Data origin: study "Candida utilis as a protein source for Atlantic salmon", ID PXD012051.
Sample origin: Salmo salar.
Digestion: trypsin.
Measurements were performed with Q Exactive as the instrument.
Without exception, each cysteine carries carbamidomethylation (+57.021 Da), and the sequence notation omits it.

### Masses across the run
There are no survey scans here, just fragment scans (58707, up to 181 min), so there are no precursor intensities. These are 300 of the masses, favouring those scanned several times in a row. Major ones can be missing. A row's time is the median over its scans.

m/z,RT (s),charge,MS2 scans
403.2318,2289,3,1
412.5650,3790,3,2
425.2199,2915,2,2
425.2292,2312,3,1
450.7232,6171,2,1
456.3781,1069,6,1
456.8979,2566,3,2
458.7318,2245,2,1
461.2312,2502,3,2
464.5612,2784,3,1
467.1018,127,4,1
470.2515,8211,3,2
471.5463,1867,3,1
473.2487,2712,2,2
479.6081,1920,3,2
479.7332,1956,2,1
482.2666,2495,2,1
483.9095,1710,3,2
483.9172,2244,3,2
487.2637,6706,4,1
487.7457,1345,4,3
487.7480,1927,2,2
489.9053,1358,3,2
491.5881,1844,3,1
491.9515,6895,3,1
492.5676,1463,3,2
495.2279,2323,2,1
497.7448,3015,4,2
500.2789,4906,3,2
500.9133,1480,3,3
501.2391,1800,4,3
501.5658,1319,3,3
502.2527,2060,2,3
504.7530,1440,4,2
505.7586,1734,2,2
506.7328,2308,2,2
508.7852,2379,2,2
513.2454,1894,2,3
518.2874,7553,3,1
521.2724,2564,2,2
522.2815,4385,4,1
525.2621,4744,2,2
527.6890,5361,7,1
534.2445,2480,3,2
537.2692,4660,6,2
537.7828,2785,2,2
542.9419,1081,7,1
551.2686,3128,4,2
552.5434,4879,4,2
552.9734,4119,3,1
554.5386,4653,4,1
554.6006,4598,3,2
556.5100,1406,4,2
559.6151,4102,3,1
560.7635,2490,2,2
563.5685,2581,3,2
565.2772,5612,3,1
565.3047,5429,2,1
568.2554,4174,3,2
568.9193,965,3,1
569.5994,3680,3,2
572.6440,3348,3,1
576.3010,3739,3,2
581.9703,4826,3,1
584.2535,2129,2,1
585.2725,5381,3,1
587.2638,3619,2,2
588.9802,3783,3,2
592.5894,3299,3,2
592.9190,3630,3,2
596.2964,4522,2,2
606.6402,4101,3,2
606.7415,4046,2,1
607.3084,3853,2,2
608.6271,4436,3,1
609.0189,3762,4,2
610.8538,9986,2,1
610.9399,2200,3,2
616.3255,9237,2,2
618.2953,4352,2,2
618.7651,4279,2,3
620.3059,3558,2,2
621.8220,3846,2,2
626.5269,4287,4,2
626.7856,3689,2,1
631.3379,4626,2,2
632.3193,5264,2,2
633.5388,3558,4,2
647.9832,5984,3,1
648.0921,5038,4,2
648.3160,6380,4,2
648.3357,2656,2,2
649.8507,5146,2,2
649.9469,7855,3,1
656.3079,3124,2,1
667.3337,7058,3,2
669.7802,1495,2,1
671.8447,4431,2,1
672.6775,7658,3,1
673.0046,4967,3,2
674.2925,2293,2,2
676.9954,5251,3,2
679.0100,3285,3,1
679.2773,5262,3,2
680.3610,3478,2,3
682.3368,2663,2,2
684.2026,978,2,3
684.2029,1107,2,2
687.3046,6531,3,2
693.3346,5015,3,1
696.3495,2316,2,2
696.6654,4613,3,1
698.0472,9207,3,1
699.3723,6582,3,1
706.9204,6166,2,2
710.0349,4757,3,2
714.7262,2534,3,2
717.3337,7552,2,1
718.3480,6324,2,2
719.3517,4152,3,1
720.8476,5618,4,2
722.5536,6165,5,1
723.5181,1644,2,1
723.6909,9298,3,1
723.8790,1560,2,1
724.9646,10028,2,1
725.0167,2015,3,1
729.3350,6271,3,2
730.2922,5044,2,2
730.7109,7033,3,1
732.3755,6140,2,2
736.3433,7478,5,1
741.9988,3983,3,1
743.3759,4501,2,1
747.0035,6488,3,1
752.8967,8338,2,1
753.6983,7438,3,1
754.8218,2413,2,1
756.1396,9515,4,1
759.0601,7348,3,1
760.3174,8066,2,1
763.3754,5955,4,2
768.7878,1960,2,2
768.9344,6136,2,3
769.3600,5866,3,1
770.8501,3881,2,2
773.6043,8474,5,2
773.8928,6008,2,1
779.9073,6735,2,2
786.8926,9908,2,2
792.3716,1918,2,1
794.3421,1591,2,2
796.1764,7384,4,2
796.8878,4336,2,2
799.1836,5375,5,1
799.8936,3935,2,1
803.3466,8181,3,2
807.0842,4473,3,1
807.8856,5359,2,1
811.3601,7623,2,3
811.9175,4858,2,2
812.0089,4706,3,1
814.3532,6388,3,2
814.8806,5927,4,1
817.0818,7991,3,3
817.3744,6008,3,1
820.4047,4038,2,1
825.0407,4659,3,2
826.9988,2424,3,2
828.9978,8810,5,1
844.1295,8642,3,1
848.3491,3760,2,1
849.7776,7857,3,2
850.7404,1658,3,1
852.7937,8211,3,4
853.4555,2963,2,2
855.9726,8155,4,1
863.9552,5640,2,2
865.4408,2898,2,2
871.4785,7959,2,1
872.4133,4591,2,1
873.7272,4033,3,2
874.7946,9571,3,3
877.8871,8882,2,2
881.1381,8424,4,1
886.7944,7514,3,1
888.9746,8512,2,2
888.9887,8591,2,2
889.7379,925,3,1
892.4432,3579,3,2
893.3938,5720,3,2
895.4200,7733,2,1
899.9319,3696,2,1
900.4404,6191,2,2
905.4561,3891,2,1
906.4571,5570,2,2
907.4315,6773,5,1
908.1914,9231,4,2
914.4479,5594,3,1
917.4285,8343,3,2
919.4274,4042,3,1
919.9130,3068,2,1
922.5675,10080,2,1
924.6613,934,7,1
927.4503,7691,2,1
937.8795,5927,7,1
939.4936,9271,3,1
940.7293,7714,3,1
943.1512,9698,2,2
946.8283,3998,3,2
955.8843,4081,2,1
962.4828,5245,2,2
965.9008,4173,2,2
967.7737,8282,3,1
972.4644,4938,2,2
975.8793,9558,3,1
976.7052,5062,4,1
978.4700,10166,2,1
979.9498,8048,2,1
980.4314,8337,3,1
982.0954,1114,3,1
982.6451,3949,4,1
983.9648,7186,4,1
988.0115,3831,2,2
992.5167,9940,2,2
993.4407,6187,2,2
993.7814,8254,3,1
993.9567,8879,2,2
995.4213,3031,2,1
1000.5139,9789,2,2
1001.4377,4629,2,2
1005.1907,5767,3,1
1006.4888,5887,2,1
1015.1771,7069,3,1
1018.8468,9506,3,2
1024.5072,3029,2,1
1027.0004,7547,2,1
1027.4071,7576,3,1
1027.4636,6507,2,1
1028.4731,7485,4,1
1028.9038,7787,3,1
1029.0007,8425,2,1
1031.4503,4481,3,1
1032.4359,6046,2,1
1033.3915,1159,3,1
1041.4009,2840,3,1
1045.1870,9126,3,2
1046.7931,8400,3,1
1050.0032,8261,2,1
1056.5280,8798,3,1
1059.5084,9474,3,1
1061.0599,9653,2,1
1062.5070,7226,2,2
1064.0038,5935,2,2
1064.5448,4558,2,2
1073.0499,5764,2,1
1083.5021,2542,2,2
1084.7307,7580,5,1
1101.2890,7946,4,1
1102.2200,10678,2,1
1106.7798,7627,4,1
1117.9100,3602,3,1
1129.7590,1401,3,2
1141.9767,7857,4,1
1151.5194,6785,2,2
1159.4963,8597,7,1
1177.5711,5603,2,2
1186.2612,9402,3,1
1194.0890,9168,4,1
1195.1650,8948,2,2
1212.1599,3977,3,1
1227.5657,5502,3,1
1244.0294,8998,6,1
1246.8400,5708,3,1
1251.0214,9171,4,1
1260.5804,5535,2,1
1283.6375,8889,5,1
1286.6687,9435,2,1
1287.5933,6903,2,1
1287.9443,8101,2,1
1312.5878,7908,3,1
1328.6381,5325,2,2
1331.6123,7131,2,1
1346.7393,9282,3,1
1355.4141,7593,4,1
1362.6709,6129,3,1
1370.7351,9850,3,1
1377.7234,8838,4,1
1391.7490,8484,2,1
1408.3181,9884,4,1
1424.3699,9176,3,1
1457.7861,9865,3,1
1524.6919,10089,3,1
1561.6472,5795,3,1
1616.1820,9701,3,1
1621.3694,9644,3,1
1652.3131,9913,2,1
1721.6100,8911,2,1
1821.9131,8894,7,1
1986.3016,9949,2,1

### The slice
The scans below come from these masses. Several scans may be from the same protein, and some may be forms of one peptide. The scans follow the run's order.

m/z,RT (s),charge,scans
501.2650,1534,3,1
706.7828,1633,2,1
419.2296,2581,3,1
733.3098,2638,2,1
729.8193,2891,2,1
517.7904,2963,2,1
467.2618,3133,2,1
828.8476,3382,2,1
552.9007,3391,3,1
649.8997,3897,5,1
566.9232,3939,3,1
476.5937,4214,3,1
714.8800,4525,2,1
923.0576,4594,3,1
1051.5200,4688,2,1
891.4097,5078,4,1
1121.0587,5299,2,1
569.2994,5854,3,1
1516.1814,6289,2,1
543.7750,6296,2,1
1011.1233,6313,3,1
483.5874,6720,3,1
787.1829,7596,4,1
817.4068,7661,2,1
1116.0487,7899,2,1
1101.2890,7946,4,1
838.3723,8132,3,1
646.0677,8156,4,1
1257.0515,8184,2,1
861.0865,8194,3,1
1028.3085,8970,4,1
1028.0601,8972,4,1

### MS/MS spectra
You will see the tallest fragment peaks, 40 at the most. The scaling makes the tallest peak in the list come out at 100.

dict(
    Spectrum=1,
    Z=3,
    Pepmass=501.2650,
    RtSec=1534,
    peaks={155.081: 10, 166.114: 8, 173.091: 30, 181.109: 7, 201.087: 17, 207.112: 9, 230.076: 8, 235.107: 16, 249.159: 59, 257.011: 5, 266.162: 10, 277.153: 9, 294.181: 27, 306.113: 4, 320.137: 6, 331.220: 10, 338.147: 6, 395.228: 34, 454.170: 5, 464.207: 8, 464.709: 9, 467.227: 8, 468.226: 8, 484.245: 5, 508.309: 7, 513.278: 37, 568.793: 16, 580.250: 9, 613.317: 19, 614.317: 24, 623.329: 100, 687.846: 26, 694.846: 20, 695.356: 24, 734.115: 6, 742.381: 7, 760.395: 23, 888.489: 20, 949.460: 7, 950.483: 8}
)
Annotated peaks: y2 +FK = 294.181, y3 +T = 395.228, y4 +I = 508.309, y6 +DH = 760.395, y7 +K = 888.489, y8^2+ +H = 513.278, y10^2+ +AE = 613.317, y11^2+ +Y = 694.846, b2 +LY = 277.153, b6 = 742.381, y9-H2O^2+ = 568.793, a2 = 249.159, int. AE-CO = 173.091, int. AE = 201.087, int. YA-CO = 207.112, int. YA = 235.107, int. HK = 266.162, int. AEH = 338.147
ID: LYAEHKDHITFK, firm
From: Complement factor H (cfhl5, A0ABM3CBB4)

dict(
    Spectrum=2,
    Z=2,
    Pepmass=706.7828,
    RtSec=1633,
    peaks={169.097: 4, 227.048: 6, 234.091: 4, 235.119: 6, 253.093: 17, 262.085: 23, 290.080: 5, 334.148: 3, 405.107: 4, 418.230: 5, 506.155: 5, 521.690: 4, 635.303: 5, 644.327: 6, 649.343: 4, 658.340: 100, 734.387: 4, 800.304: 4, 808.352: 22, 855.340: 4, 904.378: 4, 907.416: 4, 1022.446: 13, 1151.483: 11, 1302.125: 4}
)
Annotated peaks: y4 = 418.230, y7 +TCE = 808.352, y8 +V = 907.416, y9 +D = 1022.446, y10 +E = 1151.483, b2 +TC = 262.085, b4 +ED = 506.155, a2 = 234.091, int. CED = 405.107
ID: TCEDVTCEAAEK, good
From: Complement factor H (cfhl5, A0ABM3CBB4)

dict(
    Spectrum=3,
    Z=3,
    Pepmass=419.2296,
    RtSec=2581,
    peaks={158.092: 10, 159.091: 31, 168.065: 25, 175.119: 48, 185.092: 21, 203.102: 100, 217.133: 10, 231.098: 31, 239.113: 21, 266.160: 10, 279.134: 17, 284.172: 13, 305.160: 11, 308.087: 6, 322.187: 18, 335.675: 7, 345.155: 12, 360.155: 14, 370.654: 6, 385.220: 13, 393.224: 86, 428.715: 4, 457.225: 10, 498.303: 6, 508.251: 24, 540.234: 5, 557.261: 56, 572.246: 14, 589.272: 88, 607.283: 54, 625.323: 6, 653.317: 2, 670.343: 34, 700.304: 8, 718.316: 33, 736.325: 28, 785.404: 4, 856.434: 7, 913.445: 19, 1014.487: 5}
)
Annotated peaks: y1 +R = 175.119, y4 +HNM = 557.261, y4^2+ = 279.134, y5 +L = 670.343, y5^2+ = 335.675, y6^2+ +W = 428.715, y7 +G = 913.445, y7^2+ = 457.225, y8 +T = 1014.487, y1-NH3 = 158.092, y4-NH3 = 540.234, y5-NH3 = 653.317, int. TGW = 345.155, imm(W) = 159.091
ID: KLTGWLHNMR, firm
From: Antithrombin-III (antithrombin, Q9PTA8)

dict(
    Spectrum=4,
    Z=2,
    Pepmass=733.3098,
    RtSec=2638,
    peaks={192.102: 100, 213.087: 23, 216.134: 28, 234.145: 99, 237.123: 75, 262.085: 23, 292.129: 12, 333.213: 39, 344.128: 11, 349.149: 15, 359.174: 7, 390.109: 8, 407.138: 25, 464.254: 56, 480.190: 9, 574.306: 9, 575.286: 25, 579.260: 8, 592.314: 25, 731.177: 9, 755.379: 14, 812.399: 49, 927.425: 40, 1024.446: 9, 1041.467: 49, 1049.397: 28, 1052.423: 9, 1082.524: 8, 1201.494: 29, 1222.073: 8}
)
Annotated peaks: y2 +SK = 234.145, y3 +V = 333.213, y4 +M = 464.254, y5 +Q = 592.314, y6 +Y = 755.379, y7 +G = 812.399, y8 +D = 927.425, y9 +N = 1041.467, y10 +C = 1201.494, y2-H2O = 216.134, y5-H2O = 574.306, y5-NH3 = 575.286, y9-NH3 = 1024.446, b3-H2O = 407.138, a2 = 237.123, int. TC = 262.085, int. YQ = 292.129, int. GYQ = 349.149, int. QMV = 359.174, int. CND = 390.109, int. GYQM = 480.190
ID: YTCNDGYQMVSK, firm
From: Complement factor H (cfhl5, A0ABM3CBB4)

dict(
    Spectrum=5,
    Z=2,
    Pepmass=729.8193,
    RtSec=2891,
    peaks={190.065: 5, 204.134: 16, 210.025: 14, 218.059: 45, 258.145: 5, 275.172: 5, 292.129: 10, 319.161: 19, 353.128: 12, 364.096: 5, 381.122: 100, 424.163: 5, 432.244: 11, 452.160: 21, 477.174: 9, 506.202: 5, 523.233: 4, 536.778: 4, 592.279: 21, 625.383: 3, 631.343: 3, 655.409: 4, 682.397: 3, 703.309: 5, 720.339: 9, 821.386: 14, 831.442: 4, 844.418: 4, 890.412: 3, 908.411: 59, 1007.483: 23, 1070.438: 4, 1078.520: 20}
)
Annotated peaks: y2 +GK = 204.134, y3 +D = 319.161, y4 +I = 432.244, y5 +C = 592.279, y6 +Q = 720.339, y7 +T = 821.386, y8 +S = 908.411, y9 +V = 1007.483, y10 +A = 1078.520, b2 +CG = 218.059, b3 +Y = 381.122, b4 +A = 452.160, y6-NH3 = 703.309, y8-H2O = 890.412, a2 = 190.065, a3 = 353.128, a4 = 424.163, int. AVS = 258.145, int. GYA = 292.129, int. STQC = 477.174
ID: CGYAVSTQCIDGK, firm
From: Beta-2-glycoprotein 1 (APOH, C0H7U1)

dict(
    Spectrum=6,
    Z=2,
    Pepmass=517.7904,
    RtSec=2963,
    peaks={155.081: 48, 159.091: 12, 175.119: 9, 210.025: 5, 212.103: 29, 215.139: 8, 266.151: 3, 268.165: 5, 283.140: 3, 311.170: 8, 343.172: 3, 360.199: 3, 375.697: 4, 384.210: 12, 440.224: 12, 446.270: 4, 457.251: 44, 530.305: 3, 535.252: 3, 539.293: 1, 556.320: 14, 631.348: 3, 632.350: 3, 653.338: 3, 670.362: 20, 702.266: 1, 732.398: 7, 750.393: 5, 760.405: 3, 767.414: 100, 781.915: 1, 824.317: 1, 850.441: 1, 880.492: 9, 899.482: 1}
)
Annotated peaks: y1 +R = 175.119, y3 +NA = 360.199, y4 +P = 457.251, y5 +V = 556.320, y6 +N = 670.362, y7 +P = 767.414, y7^2+ = 384.210, y8 +L = 880.492, b2 +GP = 155.081, b3 +L = 268.165, y3-NH3 = 343.172, y4-NH3 = 440.224, y5-NH3 = 539.293, y6-NH3 = 653.338, y7-NH3 = 750.393, y7-NH3^2+ = 375.697, int. PN = 212.103, int. PNA = 283.140, int. PNV = 311.170
ID: GPLPNVPNAR, firm
From: Complement factor H (cfhl5, A0ABM3CBB4)

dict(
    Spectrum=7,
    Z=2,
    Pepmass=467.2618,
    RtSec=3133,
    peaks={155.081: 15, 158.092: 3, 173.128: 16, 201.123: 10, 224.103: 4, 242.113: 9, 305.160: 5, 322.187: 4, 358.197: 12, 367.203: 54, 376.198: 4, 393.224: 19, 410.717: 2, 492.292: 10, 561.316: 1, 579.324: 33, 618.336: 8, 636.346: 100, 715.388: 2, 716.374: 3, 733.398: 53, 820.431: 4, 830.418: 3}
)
Annotated peaks: y2 +FR = 322.187, y3 +A = 393.224, y4 +V = 492.292, y5 +S = 579.324, y6 +G = 636.346, y7 +P = 733.398, y7^2+ = 367.203, y8 +S = 820.431, y8^2+ = 410.717, b2 +LS = 201.123, y1-NH3 = 158.092, y2-NH3 = 305.160, y3-NH3 = 376.198, y5-H2O = 561.316, y6-H2O = 618.336, y7-H2O = 715.388, y7-NH3 = 716.374, y7-H2O^2+ = 358.197, a2 = 173.128, int. PG = 155.081, int. SPG-H2O = 224.103, int. SPG = 242.113
ID: LSPGSVAFR, firm
From: Complement factor H (cfhl5, A0ABM3CBB4)

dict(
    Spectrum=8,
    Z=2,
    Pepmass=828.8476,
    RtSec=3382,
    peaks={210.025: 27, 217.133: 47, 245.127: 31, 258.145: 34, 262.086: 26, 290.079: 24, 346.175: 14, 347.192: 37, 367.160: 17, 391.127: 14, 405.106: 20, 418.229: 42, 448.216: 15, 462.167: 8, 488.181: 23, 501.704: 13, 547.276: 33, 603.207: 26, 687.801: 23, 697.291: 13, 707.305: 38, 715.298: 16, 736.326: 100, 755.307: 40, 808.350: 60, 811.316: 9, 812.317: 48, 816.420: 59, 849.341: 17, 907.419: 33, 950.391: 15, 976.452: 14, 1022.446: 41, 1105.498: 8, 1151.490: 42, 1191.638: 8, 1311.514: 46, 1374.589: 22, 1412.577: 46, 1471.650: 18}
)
Relative to scan 2, this peptide measures about 244.13 Da heavier. Shared peaks include that scan's y4, y7, y8, y9 and y10.
Annotated peaks: y3 +AEK = 347.192, y4 +A = 418.229, y5 +E = 547.276, y6 +C = 707.305, y7 +T = 808.350, y8 +V = 907.419, y9 +D = 1022.446, y10 +E = 1151.490, y11 +C = 1311.514, y12 +T = 1412.577, y13^2+ +P = 755.307, b2 +FP = 245.127, b3 +T = 346.175, b7 = 849.341, b8 +T = 950.391, y2-H2O = 258.145, a2 = 217.133, int. TC = 262.086, int. CE = 290.079, int. TCE = 391.127, int. CED = 405.106, int. TCEA = 462.167, int. PTCE = 488.181, int. PTCED = 603.207
ID: FPTCEDVTCEAAEK, firm
From: Complement factor H (cfhl5, A0ABM3CBB4)
Probably co-isolated: SCSNPPPSSVPPGDECPGLGSETR (3+), giving y8 = 816.420, y9 = 976.452, y10 = 1105.498, y13 = 1374.589, y14 = 1471.650

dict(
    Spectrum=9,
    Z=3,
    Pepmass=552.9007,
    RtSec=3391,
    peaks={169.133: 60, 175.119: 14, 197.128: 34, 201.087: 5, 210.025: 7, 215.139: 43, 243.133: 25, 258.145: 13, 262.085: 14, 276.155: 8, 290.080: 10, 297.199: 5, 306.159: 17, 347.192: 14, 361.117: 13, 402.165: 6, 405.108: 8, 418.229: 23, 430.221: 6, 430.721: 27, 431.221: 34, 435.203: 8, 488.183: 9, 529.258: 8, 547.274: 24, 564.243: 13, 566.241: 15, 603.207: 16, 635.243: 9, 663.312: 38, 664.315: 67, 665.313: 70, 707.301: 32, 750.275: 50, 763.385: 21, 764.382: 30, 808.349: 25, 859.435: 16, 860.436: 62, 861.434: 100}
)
The same neutral mass as scan 8, at another charge and at about the same time. Shared peaks include that scan's y3, y4, y5, y6 and y7.
Annotated peaks: y2 +EK = 276.155, y3 +A = 347.192, y4 +A = 418.229, y5 +E = 547.274, y6 +C = 707.301, y7 +T = 808.349, b5 = 635.243, b6 +D = 750.275, y2-H2O = 258.145, y5-H2O = 529.258, int. CEA = 361.117, int. CED = 405.108, int. PTCE = 488.183, int. PTCED = 603.207
ID: FPTCEDVTCEAAEK, firm
From: Complement factor H (cfhl5, A0ABM3CBB4)

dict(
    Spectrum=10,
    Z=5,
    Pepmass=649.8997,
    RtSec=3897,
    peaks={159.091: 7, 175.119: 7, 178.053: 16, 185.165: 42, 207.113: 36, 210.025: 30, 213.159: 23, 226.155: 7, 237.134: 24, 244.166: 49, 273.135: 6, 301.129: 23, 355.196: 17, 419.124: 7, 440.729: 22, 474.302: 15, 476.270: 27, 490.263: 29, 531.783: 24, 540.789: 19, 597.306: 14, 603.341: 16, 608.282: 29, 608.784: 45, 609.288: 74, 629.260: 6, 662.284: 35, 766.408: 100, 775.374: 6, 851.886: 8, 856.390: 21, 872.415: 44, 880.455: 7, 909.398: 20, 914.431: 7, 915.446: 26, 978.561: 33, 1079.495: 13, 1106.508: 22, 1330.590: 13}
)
Annotated peaks: y2 +PK = 244.166, y5 +CEE = 662.284, y6 +I = 775.374, y7 +P = 872.415, y9 +SF = 1106.508, y11 +SH = 1330.590, b2 +HV = 237.134, b8 = 880.455, b8^2+ = 440.729, b9^2+ +V = 490.263, b10^2+ +T = 540.789, y2-H2O = 226.155, y3-H2O = 355.196, b10-H2O^2+ = 531.783, b16-NH3^2+ = 856.390, int. CEE = 419.124, int. PICEE = 629.260, imm(W) = 159.091
ID: HVLKGESEVTCSTN(+0.98)GQWSHSFPICEEPK isolated at M+1, fair; alternatively HVLKGESEVTCSTNGQ(+0.98)WSHSFPICEEPK isolated at M+1, speculative
From: Complement factor H (cfhl5, A0ABM3CBB4)

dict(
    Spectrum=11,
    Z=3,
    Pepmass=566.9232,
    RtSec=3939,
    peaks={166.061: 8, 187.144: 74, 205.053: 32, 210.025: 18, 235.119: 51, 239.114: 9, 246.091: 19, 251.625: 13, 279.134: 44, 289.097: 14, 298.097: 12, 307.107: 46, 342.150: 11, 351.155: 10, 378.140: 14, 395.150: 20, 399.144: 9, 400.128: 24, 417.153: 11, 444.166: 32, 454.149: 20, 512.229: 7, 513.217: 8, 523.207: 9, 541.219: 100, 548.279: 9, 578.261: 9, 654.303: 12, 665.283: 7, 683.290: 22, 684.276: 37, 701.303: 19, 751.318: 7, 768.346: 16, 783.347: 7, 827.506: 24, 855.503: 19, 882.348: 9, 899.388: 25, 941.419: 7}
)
Annotated peaks: y2 +CQ = 307.107, y3 +H = 444.166, y4 +P = 541.219, y5 +L = 654.303, y6 +N = 768.346, y7 +M = 899.388, b3 +QQC = 417.153, b6 +ING = 701.303, y2-H2O = 289.097, y4-H2O = 523.207, y6-NH3 = 751.318, b2-H2O = 239.114, b3-H2O = 399.144, b3-NH3 = 400.128, b4-H2O = 512.229, b4-NH3 = 513.217, b6-H2O = 683.290, b6-NH3 = 684.276, b7-NH3 = 783.347, int. PH = 235.119, int. MN = 246.091, int. HC = 298.097, int. PHC = 395.150
ID: QQCINGVMNLPHCQ, firm
From: Complement factor H (cfhl5, A0ABM3CBB4)

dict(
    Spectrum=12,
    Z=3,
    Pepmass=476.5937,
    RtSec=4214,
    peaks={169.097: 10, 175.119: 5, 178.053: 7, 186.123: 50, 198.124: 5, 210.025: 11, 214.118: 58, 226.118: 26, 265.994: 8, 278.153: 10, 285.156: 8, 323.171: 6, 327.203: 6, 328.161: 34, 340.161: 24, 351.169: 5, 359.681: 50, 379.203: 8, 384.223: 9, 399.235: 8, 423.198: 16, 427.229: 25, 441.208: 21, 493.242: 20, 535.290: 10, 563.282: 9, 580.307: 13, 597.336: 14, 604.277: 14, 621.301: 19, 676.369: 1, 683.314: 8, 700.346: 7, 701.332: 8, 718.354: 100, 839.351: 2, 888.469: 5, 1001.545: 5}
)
Annotated peaks: y2 +MK = 278.153, y3 +T = 379.203, y4 +N = 493.242, y5 +Q = 621.301, y6 +P = 718.354, y6^2+ = 359.681, y9 +IGI = 1001.545, b2 +NV = 214.118, b3 +N = 328.161, b4 +V = 427.229, b6 +IG = 597.336, y5-NH3 = 604.277, y6-H2O = 700.346, y6-NH3 = 701.332, y6-NH3^2+ = 351.169, b6-NH3 = 580.307, a2 = 186.123, a4 = 399.235, int. PQ-CO = 198.124, int. PQ = 226.118, int. NVI = 327.203, int. PQN = 340.161, int. NVIG = 384.223, int. PQNT = 441.208
ID: NVNVIGIPQNTMK, firm
From: Complement factor H (cfhl5, A0ABM3CBB4)

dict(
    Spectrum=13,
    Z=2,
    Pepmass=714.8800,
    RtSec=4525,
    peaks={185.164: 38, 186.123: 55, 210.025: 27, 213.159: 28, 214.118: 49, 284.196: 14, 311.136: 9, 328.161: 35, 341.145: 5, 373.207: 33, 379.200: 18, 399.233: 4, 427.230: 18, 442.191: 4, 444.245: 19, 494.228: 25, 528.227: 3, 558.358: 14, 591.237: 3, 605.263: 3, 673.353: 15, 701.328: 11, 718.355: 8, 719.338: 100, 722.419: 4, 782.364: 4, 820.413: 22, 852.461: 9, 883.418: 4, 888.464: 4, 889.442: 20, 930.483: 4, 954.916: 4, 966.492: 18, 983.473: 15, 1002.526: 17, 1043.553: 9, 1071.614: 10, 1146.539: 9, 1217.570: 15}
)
Compared with scan 12, the neutral mass is about 0.99 Da heavier. The peaks in common include scan 12's b2, b3, b4 and y3. Moved by the same mass: that scan's y4 to 494.228, y6 to 719.338, y9 to 1002.526.
Annotated peaks: y3 +TMK = 379.200, y4 +N(+0.98) = 494.228, y6 +PQ = 719.338, y8 +GI = 889.442, y9 +I = 1002.526, b2 +NV = 214.118, b3 +N = 328.161, b4 +V = 427.230, y5-NH3 = 605.263, y6-H2O = 701.328, b3-NH3 = 311.136, a2 = 186.123, a4 = 399.233, int. VI-CO = 185.164, int. VI = 213.159, int. IGI = 284.196, int. PQN(+0.98) = 341.145, int. PQN(+0.98)T = 442.191
ID: NVNVIGIPQN(+0.98)TMK, firm
From: Complement factor H (cfhl5, A0ABM3CBB4)

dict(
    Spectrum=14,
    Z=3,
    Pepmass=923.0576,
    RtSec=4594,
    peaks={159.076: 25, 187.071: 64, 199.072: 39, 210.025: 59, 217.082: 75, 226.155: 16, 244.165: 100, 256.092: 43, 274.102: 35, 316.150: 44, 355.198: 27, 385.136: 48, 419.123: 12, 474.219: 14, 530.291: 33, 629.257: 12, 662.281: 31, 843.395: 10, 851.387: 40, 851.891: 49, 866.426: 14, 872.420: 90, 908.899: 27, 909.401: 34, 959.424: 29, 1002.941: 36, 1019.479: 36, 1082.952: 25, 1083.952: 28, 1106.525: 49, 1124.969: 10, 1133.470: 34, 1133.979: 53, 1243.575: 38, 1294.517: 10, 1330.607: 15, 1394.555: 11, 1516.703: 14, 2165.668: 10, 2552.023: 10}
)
Annotated peaks: y2 +PK = 244.165, y5 +CEE = 662.281, y7 +PI = 872.420, y8 +F = 1019.479, y9 +S = 1106.525, y10 +H = 1243.575, y11 +S = 1330.607, y12 +W = 1516.703, y14^2+ +GQ = 851.387, y15^2+ +N(+0.98) = 908.899, y16^2+ +T = 959.424, y17^2+ +S = 1002.941, y18^2+ +C = 1082.952, b2 +GE = 187.071, b3 +S = 274.102, b20^2+ = 1133.470, y2-H2O = 226.155, y3-H2O = 355.198, b3-H2O = 256.092, b4-H2O = 385.136, a2 = 159.076, int. ES-H2O = 199.072, int. ES = 217.082, int. SEV = 316.150, int. CEE = 419.123, int. PICEE = 629.257, y14^2+ iso1 = 851.891, y15^2+ iso1 = 909.401, b20^2+ iso1 = 1133.979
ID: GESEVTCSTN(+0.98)GQWSHSFPICEEPK, firm
From: Complement factor H (cfhl5, A0ABM3CBB4)

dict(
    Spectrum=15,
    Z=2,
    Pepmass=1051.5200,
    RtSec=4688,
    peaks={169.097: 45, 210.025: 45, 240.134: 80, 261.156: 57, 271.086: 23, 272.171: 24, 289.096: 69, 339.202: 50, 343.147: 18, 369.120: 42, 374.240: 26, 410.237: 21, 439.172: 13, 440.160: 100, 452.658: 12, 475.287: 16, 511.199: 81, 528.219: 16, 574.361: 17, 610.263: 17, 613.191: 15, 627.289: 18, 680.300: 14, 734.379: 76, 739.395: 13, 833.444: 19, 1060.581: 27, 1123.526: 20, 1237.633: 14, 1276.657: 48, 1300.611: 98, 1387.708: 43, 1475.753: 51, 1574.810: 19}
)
Annotated peaks: y2 +NK = 261.156, y3 +I = 374.240, y4 +T = 475.287, y5 +V = 574.361, y6 +C = 734.379, y7 +V = 833.444, y10 +GGL = 1060.581, y12 +SE = 1276.657, y14 +AQ = 1475.753, y15 +V = 1574.810, b2 +QC = 289.096, b5 +PAA = 528.219, b6 +V = 627.289, y13-NH3 = 1387.708, b2-H2O = 271.086, b3-NH3 = 369.120, b4-H2O = 439.172, b4-NH3 = 440.160, b5-NH3 = 511.199, b6-NH3 = 610.263, int. PA = 169.097, int. PAA = 240.134, int. PAAV = 339.202, int. PAAVA = 410.237
ID: QCPAAVAQSEGGLVCVTINK, firm
From: Uncharacterized protein si:ch1073-126c3.2 (si:ch1073-126c3.2, A0A1S3SDM0)

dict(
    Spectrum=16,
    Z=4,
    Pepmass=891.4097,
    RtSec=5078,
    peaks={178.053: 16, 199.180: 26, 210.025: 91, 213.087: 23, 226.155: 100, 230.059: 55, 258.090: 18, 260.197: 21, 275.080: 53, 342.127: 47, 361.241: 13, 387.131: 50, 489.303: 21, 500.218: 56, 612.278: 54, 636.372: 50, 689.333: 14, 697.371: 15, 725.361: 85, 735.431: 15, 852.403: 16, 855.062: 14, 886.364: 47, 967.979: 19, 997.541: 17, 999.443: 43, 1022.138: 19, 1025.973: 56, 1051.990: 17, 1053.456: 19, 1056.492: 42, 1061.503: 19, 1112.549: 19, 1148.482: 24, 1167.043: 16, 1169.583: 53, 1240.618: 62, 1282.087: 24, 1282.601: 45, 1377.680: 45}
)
Annotated peaks: y2 +IK = 260.197, y3 +T = 361.241, y5 +GA = 489.303, y6 +F = 636.372, y7 +V = 735.431, y9 +DF = 997.541, y10 +D = 1112.549, y11 +G = 1169.583, y12 +A = 1240.618, y13 +H = 1377.680, y13^2+ = 689.333, y18^2+ = 967.979, y24^2+ = 1282.087, y24^3+ = 855.062, b2 +CN = 275.080, b7 = 886.364, b8 +L = 999.443, b8^2+ = 500.218, y20-H2O^2+ = 1051.990, y22-H2O^2+ = 1167.043, int. PD = 213.087, int. PK = 226.155, int. PC = 258.090, int. PDE = 342.127, int. PCE = 387.131, int. PKPCE = 612.278, int. PKPCEL = 725.361
ID: CNPKPCELPDETAN(+0.98)GHYSIHAGDDFVFGATIK isolated at M+1, fair; alternatively CNPKPCELPDETANGHYSIHAGDDFVFGATIK isolated at M+2, speculative
A deamidated peptide is hard to tell from a heavier isotope of the unmodified one.
From: Complement factor H (cfhl5, A0ABM3CBB4)

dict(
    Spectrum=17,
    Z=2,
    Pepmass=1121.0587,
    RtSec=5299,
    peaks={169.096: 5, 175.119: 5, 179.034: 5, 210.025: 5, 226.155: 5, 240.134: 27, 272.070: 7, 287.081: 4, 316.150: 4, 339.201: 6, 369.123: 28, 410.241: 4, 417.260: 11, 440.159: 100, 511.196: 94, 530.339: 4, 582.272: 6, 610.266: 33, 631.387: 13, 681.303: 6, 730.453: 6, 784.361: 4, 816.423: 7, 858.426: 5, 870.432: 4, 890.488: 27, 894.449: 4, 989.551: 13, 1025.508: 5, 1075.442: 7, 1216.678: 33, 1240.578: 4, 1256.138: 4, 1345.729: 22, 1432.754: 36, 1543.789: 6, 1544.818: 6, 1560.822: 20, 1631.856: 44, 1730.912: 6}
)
Annotated peaks: y1 +R = 175.119, y3 +NK = 417.260, y4 +I = 530.339, y5 +T = 631.387, y6 +V = 730.453, y7 +C = 890.488, y8 +V = 989.551, y11 +GGL = 1216.678, y12 +E = 1345.729, y13 +S = 1432.754, y14 +Q = 1560.822, y15 +A = 1631.856, y15^2+ = 816.423, y16 +V = 1730.912, b2 +(-17.03)-QC = 272.070, b3 +P = 369.123, b4 +A = 440.159, b5 +A = 511.196, b6 +V = 610.266, b7 +A = 681.303, y14-NH3 = 1543.789, a6 = 582.272, int. PA = 169.096, int. PAA = 240.134, int. PAAV = 339.201, int. PAAVA = 410.241
ID: (-17.03)-QCPAAVAQSEGGLVCVTINKR, firm
From: Uncharacterized protein si:ch1073-126c3.2 (si:ch1073-126c3.2, A0A1S3SDM0)

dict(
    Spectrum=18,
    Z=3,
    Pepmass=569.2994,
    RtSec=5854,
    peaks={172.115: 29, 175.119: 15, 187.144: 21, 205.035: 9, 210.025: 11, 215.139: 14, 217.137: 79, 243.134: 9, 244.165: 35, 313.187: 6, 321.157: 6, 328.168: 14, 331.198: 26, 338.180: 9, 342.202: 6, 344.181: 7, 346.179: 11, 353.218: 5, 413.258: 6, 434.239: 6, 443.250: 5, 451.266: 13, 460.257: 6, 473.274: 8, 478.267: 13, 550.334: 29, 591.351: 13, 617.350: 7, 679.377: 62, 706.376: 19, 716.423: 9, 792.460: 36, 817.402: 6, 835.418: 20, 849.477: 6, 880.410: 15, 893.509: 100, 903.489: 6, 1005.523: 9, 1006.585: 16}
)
Annotated peaks: y2 +PK = 244.165, y3 +S = 331.198, y4 +F = 478.267, y5 +L = 591.351, y6 +D = 706.376, y7 +E = 835.418, y9 +GL = 1005.523, y3-H2O = 313.187, y4-H2O = 460.257, y7-H2O = 817.402, b3-H2O = 353.218
ID: EKLQAMGLEDLFSPK, firm
From: Antithrombin-III (antithrombin, Q9PTA8)

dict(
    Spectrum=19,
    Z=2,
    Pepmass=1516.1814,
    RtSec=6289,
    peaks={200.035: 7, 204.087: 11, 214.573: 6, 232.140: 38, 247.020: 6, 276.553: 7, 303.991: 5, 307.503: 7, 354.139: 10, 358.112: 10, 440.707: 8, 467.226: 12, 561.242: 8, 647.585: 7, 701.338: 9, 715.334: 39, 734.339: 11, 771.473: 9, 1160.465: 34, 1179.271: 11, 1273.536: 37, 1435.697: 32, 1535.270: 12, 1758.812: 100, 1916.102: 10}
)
Annotated peaks: y2 +GR = 232.140, y7 = 715.334, y16 = 1758.812, b10 = 1160.465, b11 +L = 1273.536
ID: TCMVSGWSNHLPICEVVSCVPEAADGR, tentative
From: Complement factor H (cfhl5, A0ABM3CBB4), if the peptide is right

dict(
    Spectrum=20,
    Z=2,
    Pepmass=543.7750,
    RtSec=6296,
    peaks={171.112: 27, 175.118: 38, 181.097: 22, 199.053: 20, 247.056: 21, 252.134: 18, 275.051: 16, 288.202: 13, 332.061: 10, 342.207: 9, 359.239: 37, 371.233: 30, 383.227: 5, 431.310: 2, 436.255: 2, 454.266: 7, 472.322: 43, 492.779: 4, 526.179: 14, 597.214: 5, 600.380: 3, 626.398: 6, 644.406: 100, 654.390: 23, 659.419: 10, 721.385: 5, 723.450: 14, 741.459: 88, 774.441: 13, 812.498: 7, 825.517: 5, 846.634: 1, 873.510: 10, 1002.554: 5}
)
Annotated peaks: -
ID: not identified

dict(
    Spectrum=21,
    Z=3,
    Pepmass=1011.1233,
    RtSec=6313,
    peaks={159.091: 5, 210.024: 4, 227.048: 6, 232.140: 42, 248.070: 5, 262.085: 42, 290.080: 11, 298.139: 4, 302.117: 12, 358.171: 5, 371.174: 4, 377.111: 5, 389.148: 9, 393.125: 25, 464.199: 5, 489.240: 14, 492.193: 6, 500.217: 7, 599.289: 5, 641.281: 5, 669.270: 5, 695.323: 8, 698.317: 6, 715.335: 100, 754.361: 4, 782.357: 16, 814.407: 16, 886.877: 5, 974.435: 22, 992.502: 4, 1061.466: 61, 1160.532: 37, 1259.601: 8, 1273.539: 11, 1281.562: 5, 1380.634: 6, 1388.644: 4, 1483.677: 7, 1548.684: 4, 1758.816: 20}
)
Annotated peaks: y2 +GR = 232.140, y5 +AAD = 489.240, y7 +PE = 715.335, y7^2+ = 358.171, y8 +V = 814.407, y9 +C = 974.435, y10 +S = 1061.466, y11 +V = 1160.532, y12 +V = 1259.601, y13 +E = 1388.644, y14 +C = 1548.684, y16 +PI = 1758.816, b2 +TC = 262.085, b3 +M = 393.125, b4 +V = 492.193, b11 = 1273.539, b13 +PI = 1483.677, b15^2+ +CE = 886.877, a4 = 464.199, int. SC = 248.070, int. CE = 290.080, int. PEA = 298.139, int. PIC = 371.174, int. CEV = 389.148, int. PICE = 500.217, int. PICEV = 599.289, imm(W) = 159.091
ID: TCMVSGWSNHLPICEVVSCVPEAADGR, firm
From: Complement factor H (cfhl5, A0ABM3CBB4)

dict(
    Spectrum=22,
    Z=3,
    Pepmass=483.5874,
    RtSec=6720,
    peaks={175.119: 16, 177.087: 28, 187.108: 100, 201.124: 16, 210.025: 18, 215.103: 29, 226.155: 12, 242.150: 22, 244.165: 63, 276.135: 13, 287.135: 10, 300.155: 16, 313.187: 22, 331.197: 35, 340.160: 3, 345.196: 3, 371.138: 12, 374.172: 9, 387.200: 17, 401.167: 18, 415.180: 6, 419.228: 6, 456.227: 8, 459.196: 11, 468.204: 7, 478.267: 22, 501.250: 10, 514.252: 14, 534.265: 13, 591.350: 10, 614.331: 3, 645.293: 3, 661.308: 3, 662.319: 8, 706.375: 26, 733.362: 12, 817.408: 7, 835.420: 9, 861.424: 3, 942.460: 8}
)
Relative to scan 18, this peptide measures about 257.14 Da lighter. The peaks in common include that scan's y2, y3, y4, y5, y6 and y7.
Annotated peaks: y2 +PK = 244.165, y3 +S = 331.197, y4 +F = 478.267, y5 +L = 591.350, y6 +D = 706.375, y7 +E = 835.420, b2 +LQ = 242.150, b3 +A = 313.187, b5 +MG = 501.250, b6 +L = 614.331, y2-H2O = 226.155, y7-H2O = 817.408, int. GLE = 300.155, int. GLED = 415.180
ID: LQAMGLEDLFSPK, firm
From: Antithrombin-III (antithrombin, Q9PTA8)

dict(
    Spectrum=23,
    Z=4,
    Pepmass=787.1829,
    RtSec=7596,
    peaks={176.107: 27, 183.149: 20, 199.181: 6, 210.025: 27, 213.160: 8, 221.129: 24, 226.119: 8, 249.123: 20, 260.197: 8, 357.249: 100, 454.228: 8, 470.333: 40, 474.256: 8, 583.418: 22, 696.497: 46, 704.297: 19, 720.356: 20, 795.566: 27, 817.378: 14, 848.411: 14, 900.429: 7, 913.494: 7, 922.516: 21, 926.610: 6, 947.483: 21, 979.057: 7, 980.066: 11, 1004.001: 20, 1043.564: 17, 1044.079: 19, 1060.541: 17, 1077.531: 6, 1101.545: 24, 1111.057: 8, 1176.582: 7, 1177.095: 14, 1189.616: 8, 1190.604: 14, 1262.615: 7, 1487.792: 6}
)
Annotated peaks: y2 +LK = 260.197, y3 +P = 357.249, y4 +L = 470.333, y5 +I = 583.418, y6 +L = 696.497, y7 +V = 795.566, y8 +M = 926.610, y16^2+ = 922.516, y17^2+ +L = 979.057, b2 +FT = 249.123, b6 = 720.356, b7 +Q = 848.411, b8 +V = 947.483, b10 +LE = 1189.616, b19-H2O^2+ = 1101.545, a2 = 221.129, int. VL = 213.160, int. PYRGDD = 704.297
ID: FTEDKVQVLELPYRGDDITMVLILPLK, firm
From: Antithrombin-III (antithrombin, Q9PTA8)

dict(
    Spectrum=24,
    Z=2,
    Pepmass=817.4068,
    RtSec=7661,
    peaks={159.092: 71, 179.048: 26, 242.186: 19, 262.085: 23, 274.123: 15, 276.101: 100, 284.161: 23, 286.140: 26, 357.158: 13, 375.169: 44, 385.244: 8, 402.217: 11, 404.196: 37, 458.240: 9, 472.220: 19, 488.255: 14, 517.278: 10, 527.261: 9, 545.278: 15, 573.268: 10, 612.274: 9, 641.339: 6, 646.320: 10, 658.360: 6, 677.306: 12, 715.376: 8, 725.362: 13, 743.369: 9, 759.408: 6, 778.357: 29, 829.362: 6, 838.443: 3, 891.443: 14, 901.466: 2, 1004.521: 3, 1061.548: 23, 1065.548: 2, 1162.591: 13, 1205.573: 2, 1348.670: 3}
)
Annotated peaks: y1 +C = 179.048, y2 +P = 276.101, y3 +K = 404.196, y4 +L = 517.278, y5 +C = 677.306, y6 +T = 778.357, y7 +I = 891.443, y8 +L = 1004.521, y9 +G = 1061.548, y10 +T = 1162.591, y11 +W = 1348.670, b3 +DGI = 286.140, b4 +W = 472.220, b5 +T = 573.268, b7 +GL = 743.369, b6-H2O = 612.274, b7-H2O = 725.362, b8-H2O = 838.443, a7 = 715.376, int. LK = 242.186, int. TC = 262.085, int. CL = 274.123, int. ITC-H2O = 357.158, int. ITC = 375.169, int. TGLI = 385.244, int. CLK = 402.217, int. GIWT = 458.240, int. LITC = 488.255, imm(W) = 159.092
ID: DGIWTGLITCLKPC, firm
From: Complement factor H (cfhl5, A0ABM3CBB4)

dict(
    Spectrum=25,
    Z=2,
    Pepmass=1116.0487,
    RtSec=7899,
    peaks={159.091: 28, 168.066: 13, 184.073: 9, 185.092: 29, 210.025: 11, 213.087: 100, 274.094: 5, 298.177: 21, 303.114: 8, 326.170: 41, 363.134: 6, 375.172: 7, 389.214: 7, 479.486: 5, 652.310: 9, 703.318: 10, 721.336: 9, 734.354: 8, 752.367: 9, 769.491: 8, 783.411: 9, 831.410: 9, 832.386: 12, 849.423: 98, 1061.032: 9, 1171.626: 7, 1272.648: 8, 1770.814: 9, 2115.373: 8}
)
Annotated peaks: y3 +QNK = 389.214, y6 +PEH = 752.367, y7 +P = 849.423, y10 +FLY = 1272.648, b3 +LM(+15.99)N = 375.172, b7 = 831.410, y6-H2O = 734.354, y7-NH3 = 832.386, int. M(+15.99)NT = 363.134, int. PPEHQN = 703.318
ID: LM(+15.99)NTQNIQFLYPPEHQNK, good
From: Complement factor H (cfhl5, A0ABM3CBB4)

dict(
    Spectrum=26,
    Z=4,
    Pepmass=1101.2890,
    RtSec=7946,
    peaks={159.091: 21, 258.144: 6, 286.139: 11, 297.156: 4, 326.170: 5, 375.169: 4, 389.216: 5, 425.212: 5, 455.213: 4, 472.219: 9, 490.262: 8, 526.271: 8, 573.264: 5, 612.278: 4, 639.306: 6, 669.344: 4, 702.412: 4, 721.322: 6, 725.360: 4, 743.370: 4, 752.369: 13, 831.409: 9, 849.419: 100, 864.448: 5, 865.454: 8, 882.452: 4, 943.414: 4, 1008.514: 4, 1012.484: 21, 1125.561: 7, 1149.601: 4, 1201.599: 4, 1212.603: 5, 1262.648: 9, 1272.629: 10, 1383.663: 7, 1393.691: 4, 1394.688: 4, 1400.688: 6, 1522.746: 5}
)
Relative to scan 24, the neutral mass is about 2768.33 Da heavier. Recurring here: that scan's b3, b4, b5 and b7.
Annotated peaks: y3 +QNK = 389.216, y4 +H = 526.271, y6 +PE = 752.369, y7 +P = 849.419, y7^2+ = 425.212, y8 +Y = 1012.484, y9 +L = 1125.561, y10 +F = 1272.629, y11 +Q = 1400.688, b3 +DGI = 286.139, b4 +W = 472.219, b5 +T = 573.264, b7 +GL = 743.370, y7-H2O = 831.409, y11-NH3 = 1383.663, b6-H2O = 612.278, b7-H2O = 725.360, b11-H2O = 1212.603, a3 = 258.144, int. ITC = 375.169, imm(W) = 159.091
ID: DGIWTGLITCLKPCTVDEQLMNTQNIQFLYPPEHQNK, good
From: Complement factor H (cfhl5, A0ABM3CBB4)

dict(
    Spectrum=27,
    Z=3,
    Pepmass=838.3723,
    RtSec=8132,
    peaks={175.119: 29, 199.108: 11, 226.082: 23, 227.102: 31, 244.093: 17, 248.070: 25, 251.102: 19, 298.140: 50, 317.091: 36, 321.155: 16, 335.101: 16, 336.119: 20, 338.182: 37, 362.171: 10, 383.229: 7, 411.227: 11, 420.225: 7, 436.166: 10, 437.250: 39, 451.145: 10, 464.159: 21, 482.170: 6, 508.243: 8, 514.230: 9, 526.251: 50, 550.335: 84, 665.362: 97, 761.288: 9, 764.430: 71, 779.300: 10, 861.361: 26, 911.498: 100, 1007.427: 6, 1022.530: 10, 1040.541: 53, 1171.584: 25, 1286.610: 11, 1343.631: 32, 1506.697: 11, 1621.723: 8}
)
Annotated peaks: y1 +R = 175.119, y2 +Y = 338.182, y3 +V = 437.250, y4 +I = 550.335, y5 +D = 665.362, y6 +V = 764.430, y7 +F = 911.498, y8 +E = 1040.541, y9 +M = 1171.584, y10 +D = 1286.610, y11 +G = 1343.631, y12 +Y = 1506.697, y13 +D = 1621.723, b2 +SC = 248.070, b3 +S = 335.101, b4 +F = 482.170, b7 +PEA = 779.300, y2-NH3 = 321.155, y3-NH3 = 420.225, y8-H2O = 1022.530, b3-H2O = 317.091, b4-H2O = 464.159, b7-H2O = 761.288, int. PE-CO = 199.108, int. PE = 227.102, int. PEA = 298.140, int. DYG = 336.119, int. FVD = 362.171, int. PEAL = 411.227, int. DYGD = 451.145, int. PEALD = 526.251
ID: SCSFPEALDYGDMEFVDIVYR, firm
From: Beta-2-glycoprotein 1 (APOH, C0H7U1)

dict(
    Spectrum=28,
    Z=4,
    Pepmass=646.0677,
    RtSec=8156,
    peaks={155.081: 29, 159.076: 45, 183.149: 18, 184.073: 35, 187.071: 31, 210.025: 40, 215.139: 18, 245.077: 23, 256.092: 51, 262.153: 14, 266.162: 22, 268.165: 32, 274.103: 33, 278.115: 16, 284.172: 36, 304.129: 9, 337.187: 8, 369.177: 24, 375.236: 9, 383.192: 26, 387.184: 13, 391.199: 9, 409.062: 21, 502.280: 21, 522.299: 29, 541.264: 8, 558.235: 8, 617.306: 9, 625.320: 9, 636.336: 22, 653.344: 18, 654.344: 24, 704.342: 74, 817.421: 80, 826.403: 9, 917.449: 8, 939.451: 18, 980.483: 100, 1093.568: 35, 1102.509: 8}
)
Annotated peaks: y2 +HK = 284.172, y4 +AF = 502.280, y5 +D = 617.306, y6 +S = 704.342, y7 +I = 817.421, y8 +Y = 980.483, y9 +L = 1093.568, b2 +DA = 187.071, b3 +S = 274.103, b4 +L = 387.184, b6 +PG = 541.264, b7 +I = 654.344, y2-H2O = 266.162, b3-H2O = 256.092, b4-H2O = 369.177, b7-H2O = 636.336, a2 = 159.076, int. PG = 155.081, int. ED = 245.077, int. LPG = 268.165, int. NY = 278.115, int. NYL = 391.199, int. PGILED = 625.320
ID: DASLPGILEDEANYLYISDAFHK, firm
From: Antithrombin-III (antithrombin, Q9PTA8)

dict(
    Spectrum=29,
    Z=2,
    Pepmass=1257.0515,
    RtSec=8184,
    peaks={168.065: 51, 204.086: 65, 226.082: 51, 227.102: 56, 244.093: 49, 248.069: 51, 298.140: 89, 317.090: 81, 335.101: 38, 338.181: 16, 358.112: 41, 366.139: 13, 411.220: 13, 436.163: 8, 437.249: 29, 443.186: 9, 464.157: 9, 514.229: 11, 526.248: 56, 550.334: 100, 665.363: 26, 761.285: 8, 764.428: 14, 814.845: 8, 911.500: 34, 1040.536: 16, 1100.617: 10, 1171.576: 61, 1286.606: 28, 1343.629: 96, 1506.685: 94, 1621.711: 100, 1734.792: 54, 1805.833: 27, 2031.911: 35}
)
Same neutral mass as scan 27, in a different charge state. The peaks in common include that scan's y6, y7, y8, y9, y10, y11, y12 and y13.
Annotated peaks: y2 +YR = 338.181, y3 +V = 437.249, y4 +I = 550.334, y5 +D = 665.363, y6 +V = 764.428, y7 +F = 911.500, y8 +E = 1040.536, y9 +M = 1171.576, y10 +D = 1286.606, y11 +G = 1343.629, y12 +Y = 1506.685, y13 +D = 1621.711, y14 +L = 1734.792, y15 +A = 1805.833, y17 +PE = 2031.911, b2 +SC = 248.069, b3 +S = 335.101, b3-H2O = 317.090, b4-H2O = 464.157, b7-H2O = 761.285, int. PE = 227.102, int. PEA = 298.140, int. PEAL = 411.220, int. PEALD = 526.248
ID: SCSFPEALDYGDMEFVDIVYR, firm
From: Beta-2-glycoprotein 1 (APOH, C0H7U1)

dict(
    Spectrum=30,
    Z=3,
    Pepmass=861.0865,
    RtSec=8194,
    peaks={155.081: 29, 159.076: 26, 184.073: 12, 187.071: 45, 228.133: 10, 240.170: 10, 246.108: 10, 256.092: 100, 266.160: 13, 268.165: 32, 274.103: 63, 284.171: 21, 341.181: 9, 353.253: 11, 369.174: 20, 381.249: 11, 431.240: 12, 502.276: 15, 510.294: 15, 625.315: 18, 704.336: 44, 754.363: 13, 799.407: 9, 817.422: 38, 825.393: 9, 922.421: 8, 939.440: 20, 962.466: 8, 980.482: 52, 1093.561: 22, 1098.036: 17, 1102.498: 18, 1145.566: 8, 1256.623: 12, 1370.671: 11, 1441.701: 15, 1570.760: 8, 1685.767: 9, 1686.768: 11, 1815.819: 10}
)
Same neutral mass as scan 28, in a different charge state. The peaks in common include scan 28's b2, b3, y2, y4, y6, y7, y8 and y9.
Annotated peaks: y2 +HK = 284.171, y3 +F = 431.240, y4 +A = 502.276, y6 +SD = 704.336, y7 +I = 817.422, y8 +Y = 980.482, y9 +L = 1093.561, y10 +Y = 1256.623, y11 +N = 1370.671, y12 +A = 1441.701, y13 +E = 1570.760, y14 +D = 1685.767, y19^2+ = 1098.036, b2 +DA = 187.071, b3 +S = 274.103, y2-H2O = 266.160, y7-H2O = 799.407, y8-H2O = 962.466, y20-H2O^2+ = 1145.566, b3-H2O = 256.092, b4-H2O = 369.174, a2 = 159.076, a3 = 246.108, int. PG = 155.081, int. LPG = 268.165, int. LPGI = 381.249, int. PGILE = 510.294, int. PGILED = 625.315, y14 iso1 = 1686.768
ID: DASLPGILEDEANYLYISDAFHK, firm
From: Antithrombin-III (antithrombin, Q9PTA8)

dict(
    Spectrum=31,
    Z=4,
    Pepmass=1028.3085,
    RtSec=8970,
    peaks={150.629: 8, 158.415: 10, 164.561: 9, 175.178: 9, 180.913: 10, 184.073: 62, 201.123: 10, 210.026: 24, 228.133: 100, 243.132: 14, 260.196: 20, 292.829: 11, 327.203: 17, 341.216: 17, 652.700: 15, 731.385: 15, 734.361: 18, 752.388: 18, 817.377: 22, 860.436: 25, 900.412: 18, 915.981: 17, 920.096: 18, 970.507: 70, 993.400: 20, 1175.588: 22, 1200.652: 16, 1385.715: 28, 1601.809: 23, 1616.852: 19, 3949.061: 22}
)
Annotated peaks: y2 +LK = 260.196, y6 = 731.385, y7 +E = 860.436, y10 +SEV = 1175.588, y14 = 1601.809, y17^2+ +PLK = 970.507, b2 +VQ = 228.133, b3 +V = 327.203, b12 = 1385.715, int. LS = 201.123, int. LE = 243.132, int. QVL = 341.216
ID: VQVLELPYRGDDITMVLILPLKDTPLSEVEENLDLK isolated at M+2, good
From: Antithrombin-III (antithrombin, Q9PTA8)

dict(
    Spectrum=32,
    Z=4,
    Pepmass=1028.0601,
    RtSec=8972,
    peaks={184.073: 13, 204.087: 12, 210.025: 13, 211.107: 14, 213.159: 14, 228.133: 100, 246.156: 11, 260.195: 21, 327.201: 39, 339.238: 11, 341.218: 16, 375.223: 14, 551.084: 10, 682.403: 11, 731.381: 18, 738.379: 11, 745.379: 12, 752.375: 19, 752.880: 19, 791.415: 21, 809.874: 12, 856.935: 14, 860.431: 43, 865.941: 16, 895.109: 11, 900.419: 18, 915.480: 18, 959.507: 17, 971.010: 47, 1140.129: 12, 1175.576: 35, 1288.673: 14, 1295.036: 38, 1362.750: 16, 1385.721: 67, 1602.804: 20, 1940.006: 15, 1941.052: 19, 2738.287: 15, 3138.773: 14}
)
Annotated peaks: y2 +LK = 260.195, y3 +D = 375.223, y6 +ENL = 731.381, y7 +E = 860.431, y8 +V = 959.507, y10 +SE = 1175.576, y11 +L = 1288.673, y17 = 1940.006, y20^2+ +LIL = 1140.129, y34^2+ = 1941.052, b2 +VQ = 228.133, b3 +V = 327.201, b6 +LEL = 682.403, b12 = 1385.721, b15^2+ +ITM = 865.941, b16^2+ +V = 915.480, b2-NH3 = 211.107, b14-H2O^2+ = 791.415, b15-H2O^2+ = 856.935, int. VL = 213.159, int. PLK = 339.238, int. QVL = 341.218
ID: VQVLELPYRGDDITMVLILPLKDTPLSEVEENLDLK isolated at M+1, good
From: Antithrombin-III (antithrombin, Q9PTA8)

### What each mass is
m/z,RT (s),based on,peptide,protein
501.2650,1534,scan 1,LYAEHKDHITFK,cfhl5
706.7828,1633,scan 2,TCEDVTCEAAEK,cfhl5
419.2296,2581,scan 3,KLTGWLHNMR,antithrombin
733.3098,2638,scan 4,YTCNDGYQMVSK,cfhl5
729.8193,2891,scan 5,CGYAVSTQCIDGK,APOH
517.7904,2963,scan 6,GPLPNVPNAR,cfhl5
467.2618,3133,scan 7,LSPGSVAFR,cfhl5
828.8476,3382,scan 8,FPTCEDVTCEAAEK,cfhl5
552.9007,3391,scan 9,FPTCEDVTCEAAEK,cfhl5
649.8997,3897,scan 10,HVLKGESEVTCSTN(+0.98)GQWSHSFPICEEPK isolated at M+1 (uncertain),cfhl5
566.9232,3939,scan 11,QQCINGVMNLPHCQ,cfhl5
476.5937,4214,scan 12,NVNVIGIPQNTMK,cfhl5
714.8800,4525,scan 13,NVNVIGIPQN(+0.98)TMK,cfhl5
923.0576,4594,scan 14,GESEVTCSTN(+0.98)GQWSHSFPICEEPK,cfhl5
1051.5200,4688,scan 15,QCPAAVAQSEGGLVCVTINK,Uncharacterized protein si:ch1073-126c3.2 (A0A1S3SDM0)
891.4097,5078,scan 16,CNPKPCELPDETAN(+0.98)GHYSIHAGDDFVFGATIK isolated at M+1 (uncertain),cfhl5
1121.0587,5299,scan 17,(-17.03)-QCPAAVAQSEGGLVCVTINKR,Uncharacterized protein si:ch1073-126c3.2 (A0A1S3SDM0)
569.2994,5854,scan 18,EKLQAMGLEDLFSPK,antithrombin
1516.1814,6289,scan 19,TCMVSGWSNHLPICEVVSCVPEAADGR (uncertain),"cfhl5, if the peptide is right"
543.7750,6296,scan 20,unknown,-
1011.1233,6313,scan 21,TCMVSGWSNHLPICEVVSCVPEAADGR,cfhl5
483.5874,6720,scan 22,LQAMGLEDLFSPK,antithrombin
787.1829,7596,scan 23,FTEDKVQVLELPYRGDDITMVLILPLK,antithrombin
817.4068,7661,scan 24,DGIWTGLITCLKPC,cfhl5
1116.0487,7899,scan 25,LM(+15.99)NTQNIQFLYPPEHQNK,cfhl5
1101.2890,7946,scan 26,DGIWTGLITCLKPCTVDEQLMNTQNIQFLYPPEHQNK,cfhl5
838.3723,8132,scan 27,SCSFPEALDYGDMEFVDIVYR,APOH
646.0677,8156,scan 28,DASLPGILEDEANYLYISDAFHK,antithrombin
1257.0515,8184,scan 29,SCSFPEALDYGDMEFVDIVYR,APOH
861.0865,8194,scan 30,DASLPGILEDEANYLYISDAFHK,antithrombin
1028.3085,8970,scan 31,VQVLELPYRGDDITMVLILPLKDTPLSEVEENLDLK isolated at M+2,antithrombin
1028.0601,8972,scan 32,VQVLELPYRGDDITMVLILPLKDTPLSEVEENLDLK isolated at M+1,antithrombin

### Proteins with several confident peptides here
- Scans 1, 2, 4, 6, 7, 8, 9, 10, 11, 12, 13, 14, 16, 21, 24, 25 and 26: 15 peptides of Complement factor H (cfhl5, A0ABM3CBB4). These scans cover residues 42-51, 98-141, 146-172, 220-233, 236-248, 262-289, 338-386 and 393-415 of its 415 residues. Scan 19 may belong here too.
- Scans 3, 18, 22, 23, 28, 30, 31 and 32: 6 peptides of Antithrombin-III (antithrombin, Q9PTA8). These scans cover residues 282-332 and 353-390 of its 452 residues.
- Scans 5, 27 and 29: 2 peptides of Beta-2-glycoprotein 1 (APOH, C0H7U1). These scans cover residues 85-105 and 309-321 of its 350 residues.
- Scans 15 and 17: 2 peptides of Uncharacterized protein si:ch1073-126c3.2 (si:ch1073-126c3.2, A0A1S3SDM0). These scans cover residues 97-117 of its 220 residues.